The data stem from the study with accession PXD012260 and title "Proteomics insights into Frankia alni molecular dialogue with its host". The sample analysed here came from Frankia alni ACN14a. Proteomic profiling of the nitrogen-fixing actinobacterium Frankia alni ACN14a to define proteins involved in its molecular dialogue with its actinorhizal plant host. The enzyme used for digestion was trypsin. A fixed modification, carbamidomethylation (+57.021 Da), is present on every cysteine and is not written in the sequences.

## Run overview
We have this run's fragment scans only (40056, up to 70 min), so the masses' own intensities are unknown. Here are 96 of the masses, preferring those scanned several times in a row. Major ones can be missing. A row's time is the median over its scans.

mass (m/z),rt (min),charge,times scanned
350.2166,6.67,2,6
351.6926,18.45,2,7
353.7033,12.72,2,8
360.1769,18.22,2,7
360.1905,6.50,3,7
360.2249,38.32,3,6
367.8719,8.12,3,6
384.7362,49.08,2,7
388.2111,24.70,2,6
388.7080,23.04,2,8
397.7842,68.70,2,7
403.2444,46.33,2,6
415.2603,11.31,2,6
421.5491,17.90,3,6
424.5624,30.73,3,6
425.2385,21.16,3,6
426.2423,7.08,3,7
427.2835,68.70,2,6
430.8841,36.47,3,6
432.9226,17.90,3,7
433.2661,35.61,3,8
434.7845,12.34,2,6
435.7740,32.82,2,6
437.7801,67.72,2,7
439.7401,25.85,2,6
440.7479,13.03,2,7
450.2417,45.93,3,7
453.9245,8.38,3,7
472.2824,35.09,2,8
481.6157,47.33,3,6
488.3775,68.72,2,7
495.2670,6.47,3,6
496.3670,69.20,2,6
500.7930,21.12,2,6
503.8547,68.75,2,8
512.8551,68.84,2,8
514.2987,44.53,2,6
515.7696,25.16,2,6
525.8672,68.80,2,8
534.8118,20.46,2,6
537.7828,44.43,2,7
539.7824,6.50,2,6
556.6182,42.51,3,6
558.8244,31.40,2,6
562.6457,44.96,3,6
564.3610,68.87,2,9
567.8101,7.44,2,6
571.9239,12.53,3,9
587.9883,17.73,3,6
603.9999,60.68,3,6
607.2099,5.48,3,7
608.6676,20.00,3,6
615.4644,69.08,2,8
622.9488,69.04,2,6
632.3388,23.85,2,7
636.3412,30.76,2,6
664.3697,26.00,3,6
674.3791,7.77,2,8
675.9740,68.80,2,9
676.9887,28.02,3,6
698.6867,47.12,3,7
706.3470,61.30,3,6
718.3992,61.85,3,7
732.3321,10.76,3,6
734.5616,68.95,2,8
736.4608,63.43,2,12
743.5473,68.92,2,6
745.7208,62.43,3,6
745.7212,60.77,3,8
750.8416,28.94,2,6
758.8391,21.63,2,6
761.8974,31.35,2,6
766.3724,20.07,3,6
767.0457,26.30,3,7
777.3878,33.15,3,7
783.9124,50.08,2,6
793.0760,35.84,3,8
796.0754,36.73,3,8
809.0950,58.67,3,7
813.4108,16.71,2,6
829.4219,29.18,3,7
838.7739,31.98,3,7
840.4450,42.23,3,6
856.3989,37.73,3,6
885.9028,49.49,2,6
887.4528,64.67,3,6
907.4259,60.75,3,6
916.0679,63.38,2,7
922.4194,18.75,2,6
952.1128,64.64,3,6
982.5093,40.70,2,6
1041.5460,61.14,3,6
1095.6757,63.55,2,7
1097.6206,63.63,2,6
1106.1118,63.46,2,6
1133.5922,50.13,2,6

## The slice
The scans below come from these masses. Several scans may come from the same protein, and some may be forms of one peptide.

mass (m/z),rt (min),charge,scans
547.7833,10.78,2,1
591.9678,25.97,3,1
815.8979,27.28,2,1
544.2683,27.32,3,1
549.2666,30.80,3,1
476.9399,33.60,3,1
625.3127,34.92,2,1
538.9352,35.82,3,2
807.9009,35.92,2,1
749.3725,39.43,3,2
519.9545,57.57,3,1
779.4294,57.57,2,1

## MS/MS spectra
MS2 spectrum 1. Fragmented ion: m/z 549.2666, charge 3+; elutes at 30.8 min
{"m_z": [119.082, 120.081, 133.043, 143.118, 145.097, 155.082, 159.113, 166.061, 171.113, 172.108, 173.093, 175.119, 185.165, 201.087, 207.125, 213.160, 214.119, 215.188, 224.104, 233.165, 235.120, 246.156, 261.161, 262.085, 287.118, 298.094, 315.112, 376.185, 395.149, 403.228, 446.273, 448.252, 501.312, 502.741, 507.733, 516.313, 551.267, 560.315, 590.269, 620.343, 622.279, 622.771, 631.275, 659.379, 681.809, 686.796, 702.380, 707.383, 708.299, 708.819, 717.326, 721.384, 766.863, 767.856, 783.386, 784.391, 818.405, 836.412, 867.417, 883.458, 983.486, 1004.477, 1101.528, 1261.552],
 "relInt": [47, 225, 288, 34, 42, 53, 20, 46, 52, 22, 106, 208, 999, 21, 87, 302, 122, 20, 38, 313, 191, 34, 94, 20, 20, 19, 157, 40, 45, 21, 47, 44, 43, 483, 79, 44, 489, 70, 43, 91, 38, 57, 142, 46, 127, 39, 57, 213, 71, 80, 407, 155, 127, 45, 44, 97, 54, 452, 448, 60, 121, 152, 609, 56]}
Putative peptide: IVATCPHCFNSLAR
Conf.: 90%
Also possible: -
Protein: 4Fe-4S ferredoxin-type domain-containing protein (FRAAL6636, Q0RBC7)
Peak identities: [(120.081, "imm F"), (133.043, "imm C(cam)"), (143.118, "internal VA-CO"), (145.097, "internal AT-CO"), (155.082, "internal AT-H2O"), (171.113, "internal VA"), (173.093, "internal AT"), (175.119, "y1"), (185.165, "a2"), (207.125, "internal PH-CO"), (213.160, "b2"), (235.120, "internal PH"), (246.156, "y2"), (262.085, "internal TC"), (395.149, "internal CPH"), (446.273, "y4"), (502.741, "y8++"), (551.267, "y9++"), (560.315, "y5"), (622.279, "y10-H2O++"), (622.771, "y10-NH3++"), (681.809, "y11++"), (707.383, "y6"), (708.819, "y12-NH3++"), (717.326, "y12++"), (766.863, "y13++"), (867.417, "y7"), (1004.477, "y8"), (1101.528, "y9"), (1261.552, "y10")]
Probable second peptide in the scan: SVHHEPGSLADIVER (3+), giving y3 403.228, y4 516.313, b5 590.269, y6 702.380

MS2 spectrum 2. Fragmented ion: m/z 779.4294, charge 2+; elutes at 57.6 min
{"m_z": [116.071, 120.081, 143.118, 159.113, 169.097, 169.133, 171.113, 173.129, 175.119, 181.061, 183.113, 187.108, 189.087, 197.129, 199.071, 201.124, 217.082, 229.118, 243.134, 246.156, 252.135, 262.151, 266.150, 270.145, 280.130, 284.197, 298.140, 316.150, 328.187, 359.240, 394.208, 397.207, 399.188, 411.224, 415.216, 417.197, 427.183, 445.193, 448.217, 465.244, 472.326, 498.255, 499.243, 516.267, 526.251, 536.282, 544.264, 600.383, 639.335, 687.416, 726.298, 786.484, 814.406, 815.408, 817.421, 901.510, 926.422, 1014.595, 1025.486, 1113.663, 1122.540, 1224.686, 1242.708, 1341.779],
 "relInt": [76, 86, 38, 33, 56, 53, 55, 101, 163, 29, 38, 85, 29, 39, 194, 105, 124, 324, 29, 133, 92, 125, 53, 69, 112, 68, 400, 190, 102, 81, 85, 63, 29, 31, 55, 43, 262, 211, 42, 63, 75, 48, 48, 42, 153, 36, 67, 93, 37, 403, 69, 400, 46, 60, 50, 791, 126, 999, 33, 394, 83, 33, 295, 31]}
Putative peptide: ESVEVLDVSQLLAR
Conf.: 99%
Also possible: -
Protein: 4Fe-4S ferredoxin-type domain-containing protein (FRAAL6636, Q0RBC7)
Peak identities: [(159.113, "internal SV-CO"), (169.097, "internal SV-H2O"), (175.119, "y1"), (187.108, "internal SV"), (189.087, "a2"), (199.071, "b2-H2O"), (201.124, "internal VE-CO"), (217.082, "b2"), (229.118, "internal VE"), (246.156, "y2"), (298.140, "b3-H2O"), (316.150, "b3"), (328.187, "internal VEV"), (359.240, "y3"), (415.216, "internal SVEV"), (417.197, "a4"), (427.183, "b4-H2O"), (445.193, "b4"), (472.326, "y4"), (516.267, "a5"), (526.251, "b5-H2O"), (544.264, "b5"), (600.383, "y5"), (639.335, "b6-H2O"), (687.416, "y6"), (786.484, "y7"), (901.510, "y8"), (1014.595, "y9"), (1113.663, "y10"), (1224.686, "y11-H2O"), (1242.708, "y11"), (1341.779, "y12")]

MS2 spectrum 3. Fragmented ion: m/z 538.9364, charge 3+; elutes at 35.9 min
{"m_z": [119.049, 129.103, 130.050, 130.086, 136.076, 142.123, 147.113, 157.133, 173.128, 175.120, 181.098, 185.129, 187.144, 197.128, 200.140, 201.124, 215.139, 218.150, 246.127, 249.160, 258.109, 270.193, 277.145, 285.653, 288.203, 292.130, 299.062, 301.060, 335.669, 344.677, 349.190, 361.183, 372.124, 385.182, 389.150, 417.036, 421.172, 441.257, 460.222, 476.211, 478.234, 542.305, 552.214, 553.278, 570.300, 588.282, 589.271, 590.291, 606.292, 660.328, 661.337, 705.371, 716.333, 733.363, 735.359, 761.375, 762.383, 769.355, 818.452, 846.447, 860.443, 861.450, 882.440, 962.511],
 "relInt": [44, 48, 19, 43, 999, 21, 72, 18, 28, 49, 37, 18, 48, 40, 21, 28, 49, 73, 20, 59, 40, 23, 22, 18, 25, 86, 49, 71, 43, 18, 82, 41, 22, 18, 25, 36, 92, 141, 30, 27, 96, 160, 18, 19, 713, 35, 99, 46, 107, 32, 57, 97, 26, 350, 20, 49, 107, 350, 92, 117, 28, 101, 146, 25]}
Putative peptide: RLGNEYLYQEMAK
Conf.: 99%
Also possible: -
Protein: 4Fe-4S ferredoxin-type domain-containing protein (FRAAL6636, Q0RBC7)
Peak identities: [(129.103, "y1-H2O"), (130.086, "y1-NH3"), (136.076, "imm Y"), (147.113, "y1"), (200.140, "y2-H2O"), (201.124, "y2-NH3"), (218.150, "y2"), (258.109, "internal QE"), (270.193, "b2"), (285.653, "b5++"), (292.130, "internal YQ"), (349.190, "y3"), (385.182, "y6++"), (389.150, "internal QEM"), (421.172, "internal YQE"), (441.257, "b4"), (460.222, "y4-H2O"), (478.234, "y4"), (542.305, "a5"), (552.214, "internal YQEM"), (553.278, "b5-NH3"), (570.300, "b5"), (588.282, "y5-H2O"), (589.271, "y5-NH3"), (606.292, "y5"), (705.371, "a6"), (716.333, "b6-NH3"), (733.363, "b6"), (769.355, "y6"), (818.452, "a7"), (846.447, "b7"), (882.440, "y7")]

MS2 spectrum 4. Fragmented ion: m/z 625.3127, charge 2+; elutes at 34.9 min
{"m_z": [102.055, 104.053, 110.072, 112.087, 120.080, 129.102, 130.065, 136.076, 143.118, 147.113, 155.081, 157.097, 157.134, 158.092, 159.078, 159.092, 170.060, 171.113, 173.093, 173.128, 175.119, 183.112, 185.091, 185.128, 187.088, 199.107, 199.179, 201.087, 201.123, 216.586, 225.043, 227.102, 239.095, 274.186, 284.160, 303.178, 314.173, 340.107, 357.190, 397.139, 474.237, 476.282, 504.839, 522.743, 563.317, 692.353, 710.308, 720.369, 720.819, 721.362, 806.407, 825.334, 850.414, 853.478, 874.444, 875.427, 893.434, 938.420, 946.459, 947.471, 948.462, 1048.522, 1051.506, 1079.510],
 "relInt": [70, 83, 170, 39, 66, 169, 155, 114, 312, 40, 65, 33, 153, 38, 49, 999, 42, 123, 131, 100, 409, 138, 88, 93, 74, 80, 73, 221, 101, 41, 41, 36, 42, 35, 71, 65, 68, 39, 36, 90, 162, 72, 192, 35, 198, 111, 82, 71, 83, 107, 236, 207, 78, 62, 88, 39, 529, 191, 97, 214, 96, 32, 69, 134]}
Putative peptide: GLWSNESTTVR
Conf.: 99%
Also possible: -
Protein: Luciferase-like domain-containing protein (FRAAL0873, Q0RSC3)
Peak identities: [(102.055, "imm E"), (112.087, "imm R-NH3"), (143.118, "a2"), (158.092, "y1-NH3"), (159.092, "imm W"), (171.113, "b2"), (173.128, "internal TV-CO"), (175.119, "y1"), (183.112, "internal TV-H2O"), (201.123, "internal TV"), (274.186, "y2"), (357.190, "b3"), (476.282, "y4"), (563.317, "y5"), (692.353, "y6"), (806.407, "y7"), (875.427, "y8-H2O"), (893.434, "y8"), (1079.510, "y9")]

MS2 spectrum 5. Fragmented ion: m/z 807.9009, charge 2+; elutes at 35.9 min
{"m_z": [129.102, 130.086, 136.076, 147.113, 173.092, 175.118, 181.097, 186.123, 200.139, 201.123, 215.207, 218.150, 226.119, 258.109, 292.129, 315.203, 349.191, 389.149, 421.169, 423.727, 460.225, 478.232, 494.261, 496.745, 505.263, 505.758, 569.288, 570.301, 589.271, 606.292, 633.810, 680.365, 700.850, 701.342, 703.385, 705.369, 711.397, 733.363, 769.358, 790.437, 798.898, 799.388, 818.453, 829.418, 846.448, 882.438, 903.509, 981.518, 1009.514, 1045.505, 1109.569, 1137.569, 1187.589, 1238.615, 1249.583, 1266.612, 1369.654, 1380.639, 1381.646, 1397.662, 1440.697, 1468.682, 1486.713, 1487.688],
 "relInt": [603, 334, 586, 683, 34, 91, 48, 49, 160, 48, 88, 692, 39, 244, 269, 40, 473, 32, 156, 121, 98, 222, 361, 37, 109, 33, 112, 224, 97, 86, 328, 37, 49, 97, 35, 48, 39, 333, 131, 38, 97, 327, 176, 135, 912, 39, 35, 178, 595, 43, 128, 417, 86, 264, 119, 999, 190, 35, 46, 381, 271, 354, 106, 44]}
The same neutral mass as scan 3, in a different charge state and at about the same time. The peaks in common include that scan's b7, y1, y2, y3, y4, y5, y6 and y7.
Putative peptide: RLGNEYLYQEMAK
Conf.: 99%
Also possible: -
Protein: 4Fe-4S ferredoxin-type domain-containing protein (FRAAL6636, Q0RBC7)
Peak identities: [(129.102, "y1-H2O"), (130.086, "y1-NH3"), (136.076, "imm Y"), (147.113, "y1"), (200.139, "y2-H2O"), (201.123, "y2-NH3"), (218.150, "y2"), (258.109, "internal QE"), (292.129, "internal YQ"), (349.191, "y3"), (389.149, "internal QEM"), (421.169, "internal YQE"), (423.727, "b7++"), (460.225, "y4-H2O"), (478.232, "y4"), (496.745, "b8-NH3++"), (505.263, "b8++"), (569.288, "b9++"), (570.301, "b5"), (589.271, "y5-NH3"), (606.292, "y5"), (633.810, "b10++"), (705.369, "a6"), (733.363, "b6"), (769.358, "y6"), (798.898, "prec-H2O++"), (799.388, "prec-NH3++"), (818.453, "a7"), (829.418, "b7-NH3"), (846.448, "b7"), (882.438, "y7"), (981.518, "a8"), (1009.514, "b8"), (1045.505, "y8"), (1109.569, "a9"), (1137.569, "b9"), (1238.615, "a10"), (1249.583, "b10-NH3"), (1266.612, "b10"), (1369.654, "a11"), (1397.662, "b11"), (1440.697, "y12-H2O"), (1468.682, "b12")]

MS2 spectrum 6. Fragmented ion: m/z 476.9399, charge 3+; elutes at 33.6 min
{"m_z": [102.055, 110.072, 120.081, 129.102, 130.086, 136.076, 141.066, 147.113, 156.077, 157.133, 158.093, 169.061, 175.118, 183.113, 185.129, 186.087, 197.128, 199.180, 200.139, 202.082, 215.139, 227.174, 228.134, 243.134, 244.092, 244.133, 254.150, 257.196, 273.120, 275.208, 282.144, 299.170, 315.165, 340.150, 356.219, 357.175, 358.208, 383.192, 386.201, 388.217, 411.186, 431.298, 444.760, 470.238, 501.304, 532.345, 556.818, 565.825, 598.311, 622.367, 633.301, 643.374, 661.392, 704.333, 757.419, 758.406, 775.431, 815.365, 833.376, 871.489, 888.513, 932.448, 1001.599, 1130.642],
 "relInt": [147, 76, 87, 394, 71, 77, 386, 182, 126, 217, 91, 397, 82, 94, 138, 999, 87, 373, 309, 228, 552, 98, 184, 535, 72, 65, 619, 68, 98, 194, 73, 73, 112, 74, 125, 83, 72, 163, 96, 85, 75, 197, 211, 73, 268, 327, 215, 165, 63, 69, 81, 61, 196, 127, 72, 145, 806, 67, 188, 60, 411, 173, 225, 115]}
Putative peptide: ANIELLNETGVKK
Conf.: 99%
Also possible: -
Protein: 4Fe-4S ferredoxin-type domain-containing protein (FRAAL6636, Q0RBC7)
Peak identities: [(102.055, "imm E"), (129.102, "y1-H2O"), (130.086, "y1-NH3"), (147.113, "y1"), (158.093, "a2"), (169.061, "b2-NH3"), (186.087, "b2"), (199.180, "internal LL-CO"), (200.139, "internal NI-CO"), (215.139, "internal IE-CO"), (227.174, "internal LL"), (228.134, "internal NI"), (243.134, "internal IE"), (244.092, "internal NE"), (257.196, "y2-H2O"), (275.208, "y2"), (282.144, "b3-NH3"), (299.170, "b3"), (356.219, "internal IEL"), (357.175, "internal NIE"), (388.217, "y7++"), (411.186, "b4-NH3"), (431.298, "y4"), (444.760, "y8++"), (501.304, "y9++"), (532.345, "y5"), (556.818, "y10-H2O++"), (565.825, "y10++"), (622.367, "y11++"), (643.374, "y6-H2O"), (661.392, "y6"), (757.419, "y7-H2O"), (758.406, "y7-NH3"), (775.431, "y7"), (871.489, "y8-NH3"), (888.513, "y8"), (1001.599, "y9"), (1130.642, "y10")]
Probable second peptide in the scan: IASNIVEAYDKAH (3+), giving y1 156.077, b2 185.129, b4 386.201, y4 470.238, y5 633.301, y6 704.333, y7 833.376, y8 932.448

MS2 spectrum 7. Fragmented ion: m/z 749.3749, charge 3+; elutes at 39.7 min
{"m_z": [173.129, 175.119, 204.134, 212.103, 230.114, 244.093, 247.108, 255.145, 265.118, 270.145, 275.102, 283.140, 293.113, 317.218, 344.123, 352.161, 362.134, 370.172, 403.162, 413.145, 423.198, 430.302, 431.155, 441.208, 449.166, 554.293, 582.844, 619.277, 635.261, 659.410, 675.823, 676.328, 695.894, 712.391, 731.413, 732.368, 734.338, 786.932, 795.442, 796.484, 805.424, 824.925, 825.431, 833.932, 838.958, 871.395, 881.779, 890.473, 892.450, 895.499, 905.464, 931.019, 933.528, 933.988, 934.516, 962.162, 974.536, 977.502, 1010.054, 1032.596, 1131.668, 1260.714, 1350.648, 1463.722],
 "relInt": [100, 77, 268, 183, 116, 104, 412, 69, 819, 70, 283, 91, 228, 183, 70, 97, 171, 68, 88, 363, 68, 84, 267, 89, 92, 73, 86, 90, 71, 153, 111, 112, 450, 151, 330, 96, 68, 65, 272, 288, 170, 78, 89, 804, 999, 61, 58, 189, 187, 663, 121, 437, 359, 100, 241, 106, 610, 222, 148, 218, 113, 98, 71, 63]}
Putative peptide: EYSSLGGEYEVVHHTQLLGK
Conf.: 99%
Also possible: -
Protein: 4Fe-4S ferredoxin-type domain-containing protein (FRAAL6636, Q0RBC7)
Peak identities: [(204.134, "y2"), (244.093, "internal GGE"), (265.118, "a2"), (275.102, "b2-H2O"), (293.113, "b2"), (317.218, "y3"), (362.134, "b3-H2O"), (430.302, "y4"), (449.166, "b4-H2O"), (619.277, "b6-H2O"), (659.410, "y6"), (712.391, "y12++"), (805.424, "y14++"), (824.925, "y15-H2O++"), (825.431, "y15-H2O++ isotope"), (833.932, "y15++"), (890.473, "y16++"), (933.528, "y8"), (933.988, "y17++"), (977.502, "y18++"), (1032.596, "y9"), (1131.668, "y10"), (1260.714, "y11")]

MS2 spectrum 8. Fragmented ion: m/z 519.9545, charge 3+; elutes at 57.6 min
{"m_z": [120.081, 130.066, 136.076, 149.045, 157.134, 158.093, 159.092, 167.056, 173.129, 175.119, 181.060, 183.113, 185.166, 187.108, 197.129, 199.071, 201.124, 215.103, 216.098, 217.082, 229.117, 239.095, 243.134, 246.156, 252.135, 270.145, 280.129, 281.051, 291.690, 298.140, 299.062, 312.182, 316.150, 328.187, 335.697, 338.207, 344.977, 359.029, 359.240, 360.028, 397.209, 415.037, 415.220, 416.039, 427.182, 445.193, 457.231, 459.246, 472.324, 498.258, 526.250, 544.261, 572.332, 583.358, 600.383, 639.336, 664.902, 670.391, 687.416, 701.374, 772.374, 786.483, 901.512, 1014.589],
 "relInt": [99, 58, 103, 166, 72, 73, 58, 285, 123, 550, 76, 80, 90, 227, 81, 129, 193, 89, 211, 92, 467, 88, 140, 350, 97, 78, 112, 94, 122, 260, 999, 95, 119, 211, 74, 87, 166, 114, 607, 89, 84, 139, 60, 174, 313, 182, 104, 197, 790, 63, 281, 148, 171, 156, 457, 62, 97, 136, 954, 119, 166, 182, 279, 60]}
Same neutral mass as scan 2, in a different charge state and at about the same time. Recurring here: that scan's y2, y3, y4, y5, y6, y7, y8 and y9.
Putative peptide: ESVEVLDVSQLLAR
Conf.: 99%
Also possible: -
Protein: 4Fe-4S ferredoxin-type domain-containing protein (FRAAL6636, Q0RBC7)
Peak identities: [(158.093, "y1-NH3"), (175.119, "y1"), (187.108, "internal SV"), (199.071, "b2-H2O"), (201.124, "internal VE-CO"), (215.103, "internal DV"), (216.098, "internal SQ"), (217.082, "b2"), (229.117, "internal VE"), (246.156, "y2"), (298.140, "b3-H2O"), (316.150, "b3"), (328.187, "internal VEV"), (335.697, "y6-NH3++"), (359.240, "y3"), (415.220, "internal SVEV"), (427.182, "b4-H2O"), (445.193, "b4"), (457.231, "internal EVLD"), (472.324, "y4"), (526.250, "b5-H2O"), (544.261, "b5"), (583.358, "y5-NH3"), (600.383, "y5"), (639.336, "b6-H2O"), (670.391, "y6-NH3"), (687.416, "y6"), (772.374, "b7"), (786.483, "y7"), (901.512, "y8"), (1014.589, "y9")]

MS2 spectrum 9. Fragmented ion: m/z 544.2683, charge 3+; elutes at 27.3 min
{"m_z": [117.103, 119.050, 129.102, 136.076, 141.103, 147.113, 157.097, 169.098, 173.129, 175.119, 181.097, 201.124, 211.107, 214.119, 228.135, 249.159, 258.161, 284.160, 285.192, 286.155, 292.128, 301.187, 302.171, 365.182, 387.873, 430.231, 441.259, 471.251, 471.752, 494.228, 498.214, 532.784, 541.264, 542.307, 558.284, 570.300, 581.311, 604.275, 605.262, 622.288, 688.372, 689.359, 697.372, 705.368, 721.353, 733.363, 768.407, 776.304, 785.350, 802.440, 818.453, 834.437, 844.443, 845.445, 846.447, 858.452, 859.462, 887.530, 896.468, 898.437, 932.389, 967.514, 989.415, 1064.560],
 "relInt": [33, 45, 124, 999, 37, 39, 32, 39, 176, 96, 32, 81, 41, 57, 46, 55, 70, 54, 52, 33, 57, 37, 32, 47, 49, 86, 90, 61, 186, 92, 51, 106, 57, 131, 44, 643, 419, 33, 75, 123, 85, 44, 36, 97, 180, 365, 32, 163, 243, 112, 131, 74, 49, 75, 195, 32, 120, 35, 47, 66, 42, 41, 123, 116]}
Against scan 3, the neutral mass is about 16.00 Da heavier. Shared peaks include scan 3's b4, b5, b6, b7 and y1. Shifted by that mass: scan 3's y3 to 365.182, y4 to 494.228, y5 to 622.288, y6 to 785.350, y7 to 898.437.
Putative peptide: RLGNEYLYQEM[Oxidation]AK
Conf.: 99%
Also possible: -
Protein: 4Fe-4S ferredoxin-type domain-containing protein (FRAAL6636, Q0RBC7)
Peak identities: [(129.102, "y1-H2O"), (136.076, "imm Y"), (147.113, "y1"), (201.124, "y2-NH3"), (292.128, "internal YQ"), (301.187, "y3-CH4SO"), (365.182, "y3"), (430.231, "y4-CH4SO"), (441.259, "b4"), (494.228, "y4"), (542.307, "a5"), (558.284, "y5-CH4SO"), (570.300, "b5"), (604.275, "y5-H2O"), (605.262, "y5-NH3"), (622.288, "y5"), (705.368, "a6"), (721.353, "y6-CH4SO"), (733.363, "b6"), (785.350, "y6"), (818.453, "a7"), (834.437, "y7-CH4SO"), (846.447, "b7"), (898.437, "y7")]

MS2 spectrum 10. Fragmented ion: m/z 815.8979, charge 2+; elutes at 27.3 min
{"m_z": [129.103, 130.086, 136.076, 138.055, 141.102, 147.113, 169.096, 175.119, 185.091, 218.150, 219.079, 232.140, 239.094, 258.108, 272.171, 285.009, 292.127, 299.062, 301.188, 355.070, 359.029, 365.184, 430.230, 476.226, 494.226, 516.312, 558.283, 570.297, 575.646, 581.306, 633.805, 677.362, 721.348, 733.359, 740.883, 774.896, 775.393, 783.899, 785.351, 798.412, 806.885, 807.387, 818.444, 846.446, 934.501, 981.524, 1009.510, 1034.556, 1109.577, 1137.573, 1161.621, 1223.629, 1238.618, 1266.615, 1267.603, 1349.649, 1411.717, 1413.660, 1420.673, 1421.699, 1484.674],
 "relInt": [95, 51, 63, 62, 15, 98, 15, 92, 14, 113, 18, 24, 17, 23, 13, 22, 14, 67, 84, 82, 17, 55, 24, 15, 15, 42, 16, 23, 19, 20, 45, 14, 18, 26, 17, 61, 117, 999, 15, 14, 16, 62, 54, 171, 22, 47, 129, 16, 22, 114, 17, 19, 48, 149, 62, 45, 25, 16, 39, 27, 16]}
The same neutral mass as scan 9, in a different charge state and at about the same time. Recurring here: scan 9's b5, b6, b7, y1, y3, y4 and y6.
Putative peptide: RLGNEYLYQEM[Oxidation]AK
Conf.: 99%
Also possible: -
Protein: 4Fe-4S ferredoxin-type domain-containing protein (FRAAL6636, Q0RBC7)
Peak identities: [(129.103, "y1-H2O"), (130.086, "y1-NH3"), (136.076, "imm Y"), (147.113, "y1"), (218.150, "y2"), (301.188, "y3-CH4SO"), (365.184, "y3"), (430.230, "y4-CH4SO"), (476.226, "y4-H2O"), (494.226, "y4"), (570.297, "b5"), (633.805, "b10++"), (721.348, "y6-CH4SO"), (733.359, "b6"), (783.899, "prec-CH4SO++"), (785.351, "y6"), (806.885, "prec-H2O++"), (807.387, "prec-NH3++"), (846.446, "b7"), (1009.510, "b8"), (1109.577, "a9"), (1137.573, "b9"), (1238.618, "a10"), (1266.615, "b10"), (1349.649, "b11-CH4SO"), (1413.660, "b11"), (1484.674, "b12")]

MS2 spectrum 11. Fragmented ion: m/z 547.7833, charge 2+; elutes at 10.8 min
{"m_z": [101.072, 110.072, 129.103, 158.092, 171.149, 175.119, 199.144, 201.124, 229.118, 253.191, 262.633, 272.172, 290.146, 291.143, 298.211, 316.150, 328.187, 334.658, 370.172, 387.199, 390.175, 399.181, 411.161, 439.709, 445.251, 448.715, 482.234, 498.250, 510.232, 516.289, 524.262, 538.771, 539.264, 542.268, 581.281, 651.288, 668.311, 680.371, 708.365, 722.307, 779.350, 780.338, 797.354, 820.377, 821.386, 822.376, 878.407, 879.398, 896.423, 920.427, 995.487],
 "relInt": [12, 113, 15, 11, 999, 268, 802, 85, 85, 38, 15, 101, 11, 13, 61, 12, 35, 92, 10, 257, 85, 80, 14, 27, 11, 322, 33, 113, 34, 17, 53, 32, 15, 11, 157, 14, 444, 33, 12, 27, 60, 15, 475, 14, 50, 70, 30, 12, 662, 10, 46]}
Putative peptide: VVVESGHPDR
Conf.: 99%
Also possible: -
Protein: FHA domain-containing protein (FRAAL6296, Q0RCA8)
Peak identities: [(110.072, "imm H"), (158.092, "y1-NH3"), (171.149, "a2"), (175.119, "y1"), (199.144, "b2"), (201.124, "internal VE-CO"), (229.118, "internal VE"), (290.146, "y2"), (291.143, "y5++"), (298.211, "b3"), (316.150, "internal VES"), (328.187, "internal VVE"), (334.658, "y6++"), (370.172, "y3-NH3"), (387.199, "y3"), (390.175, "y7-H2O++"), (399.181, "y7++"), (411.161, "internal ESGH"), (439.709, "y8-H2O++"), (448.715, "y8++"), (498.250, "y9++"), (524.262, "y4"), (539.264, "prec-NH3++"), (581.281, "y5"), (651.288, "y6-NH3"), (668.311, "y6"), (680.371, "a7"), (708.365, "b7"), (779.350, "y7-H2O"), (797.354, "y7"), (878.407, "y8-H2O"), (879.398, "y8-NH3"), (896.423, "y8"), (995.487, "y9")]

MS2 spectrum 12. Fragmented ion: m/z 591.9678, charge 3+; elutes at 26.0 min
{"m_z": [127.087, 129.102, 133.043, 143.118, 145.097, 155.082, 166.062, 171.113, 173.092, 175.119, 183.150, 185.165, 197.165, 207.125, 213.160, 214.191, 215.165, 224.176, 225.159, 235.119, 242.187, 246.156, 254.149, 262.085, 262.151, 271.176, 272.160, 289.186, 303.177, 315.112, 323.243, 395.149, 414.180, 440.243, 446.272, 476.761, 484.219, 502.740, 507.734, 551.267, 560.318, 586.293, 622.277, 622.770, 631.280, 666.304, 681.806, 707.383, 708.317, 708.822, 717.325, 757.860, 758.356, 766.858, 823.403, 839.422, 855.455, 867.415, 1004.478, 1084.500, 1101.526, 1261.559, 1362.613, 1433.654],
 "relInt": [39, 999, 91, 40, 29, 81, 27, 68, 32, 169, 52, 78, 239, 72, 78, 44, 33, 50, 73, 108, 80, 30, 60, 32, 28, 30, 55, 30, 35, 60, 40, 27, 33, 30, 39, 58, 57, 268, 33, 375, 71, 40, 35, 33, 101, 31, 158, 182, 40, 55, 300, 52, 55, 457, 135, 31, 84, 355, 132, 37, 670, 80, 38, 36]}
Relative to scan 1, the neutral mass is about 128.10 Da heavier. Shared peaks include scan 1's y8, y8++, y9, y9++, y10, y11++, y12++ and y13++.
Putative peptide: KIVATCPHCFNSLAR
Conf.: 99%
Also possible: -
Protein: 4Fe-4S ferredoxin-type domain-containing protein (FRAAL6636, Q0RBC7)
Peak identities: [(133.043, "imm C(cam)"), (143.118, "internal VA-CO"), (145.097, "internal AT-CO"), (155.082, "internal AT-H2O"), (171.113, "internal VA"), (173.092, "internal AT"), (175.119, "y1"), (185.165, "internal IV-CO"), (207.125, "internal PH-CO"), (213.160, "internal IV"), (214.191, "a2"), (224.176, "b2-H2O"), (225.159, "b2-NH3"), (235.119, "internal PH"), (242.187, "b2"), (246.156, "y2"), (254.149, "internal VAT-H2O"), (262.085, "internal TC"), (272.160, "internal VAT"), (323.243, "b3-H2O"), (395.149, "internal CPH"), (446.272, "y4"), (502.740, "y8++"), (551.267, "y9++"), (560.318, "y5"), (586.293, "prec-NH3+++"), (622.277, "y10-H2O++"), (622.770, "y10-NH3++"), (631.280, "y10++"), (681.806, "y11++"), (707.383, "y6"), (717.325, "y12++"), (757.860, "y13-H2O++"), (758.356, "y13-H2O++ isotope"), (766.858, "y13++"), (823.403, "y14++"), (867.415, "y7"), (1004.478, "y8"), (1084.500, "y9-NH3"), (1101.526, "y9"), (1261.559, "y10"), (1362.613, "y11"), (1433.654, "y12")]

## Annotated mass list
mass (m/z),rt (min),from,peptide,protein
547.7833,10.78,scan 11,VVVESGHPDR,FHA domain-containing protein (Q0RCA8)
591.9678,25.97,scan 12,KIVATCPHCFNSLAR,4Fe-4S ferredoxin-type domain-containing protein (Q0RBC7)
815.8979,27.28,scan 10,RLGNEYLYQEM[Oxidation]AK,4Fe-4S ferredoxin-type domain-containing protein (Q0RBC7)
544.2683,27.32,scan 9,RLGNEYLYQEM[Oxidation]AK,4Fe-4S ferredoxin-type domain-containing protein (Q0RBC7)
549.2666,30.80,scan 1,IVATCPHCFNSLAR,4Fe-4S ferredoxin-type domain-containing protein (Q0RBC7)
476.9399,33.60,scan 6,ANIELLNETGVKK,4Fe-4S ferredoxin-type domain-containing protein (Q0RBC7)
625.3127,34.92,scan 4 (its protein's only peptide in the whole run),GLWSNESTTVR,Luciferase-like domain-containing protein (Q0RSC3) (rests on one peptide)
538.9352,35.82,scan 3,RLGNEYLYQEMAK,4Fe-4S ferredoxin-type domain-containing protein (Q0RBC7)
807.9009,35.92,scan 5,RLGNEYLYQEMAK,4Fe-4S ferredoxin-type domain-containing protein (Q0RBC7)
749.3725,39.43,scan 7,EYSSLGGEYEVVHHTQLLGK,4Fe-4S ferredoxin-type domain-containing protein (Q0RBC7)
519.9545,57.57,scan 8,ESVEVLDVSQLLAR,4Fe-4S ferredoxin-type domain-containing protein (Q0RBC7)
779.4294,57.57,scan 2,ESVEVLDVSQLLAR,4Fe-4S ferredoxin-type domain-containing protein (Q0RBC7)

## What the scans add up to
- Scans 1, 2, 3, 5, 6, 7, 8, 9, 10 and 12: 6 peptides of 4Fe-4S ferredoxin-type domain-containing protein (FRAAL6636, Q0RBC7). These scans cover residues 526-585 and 704-717 of its 733 residues.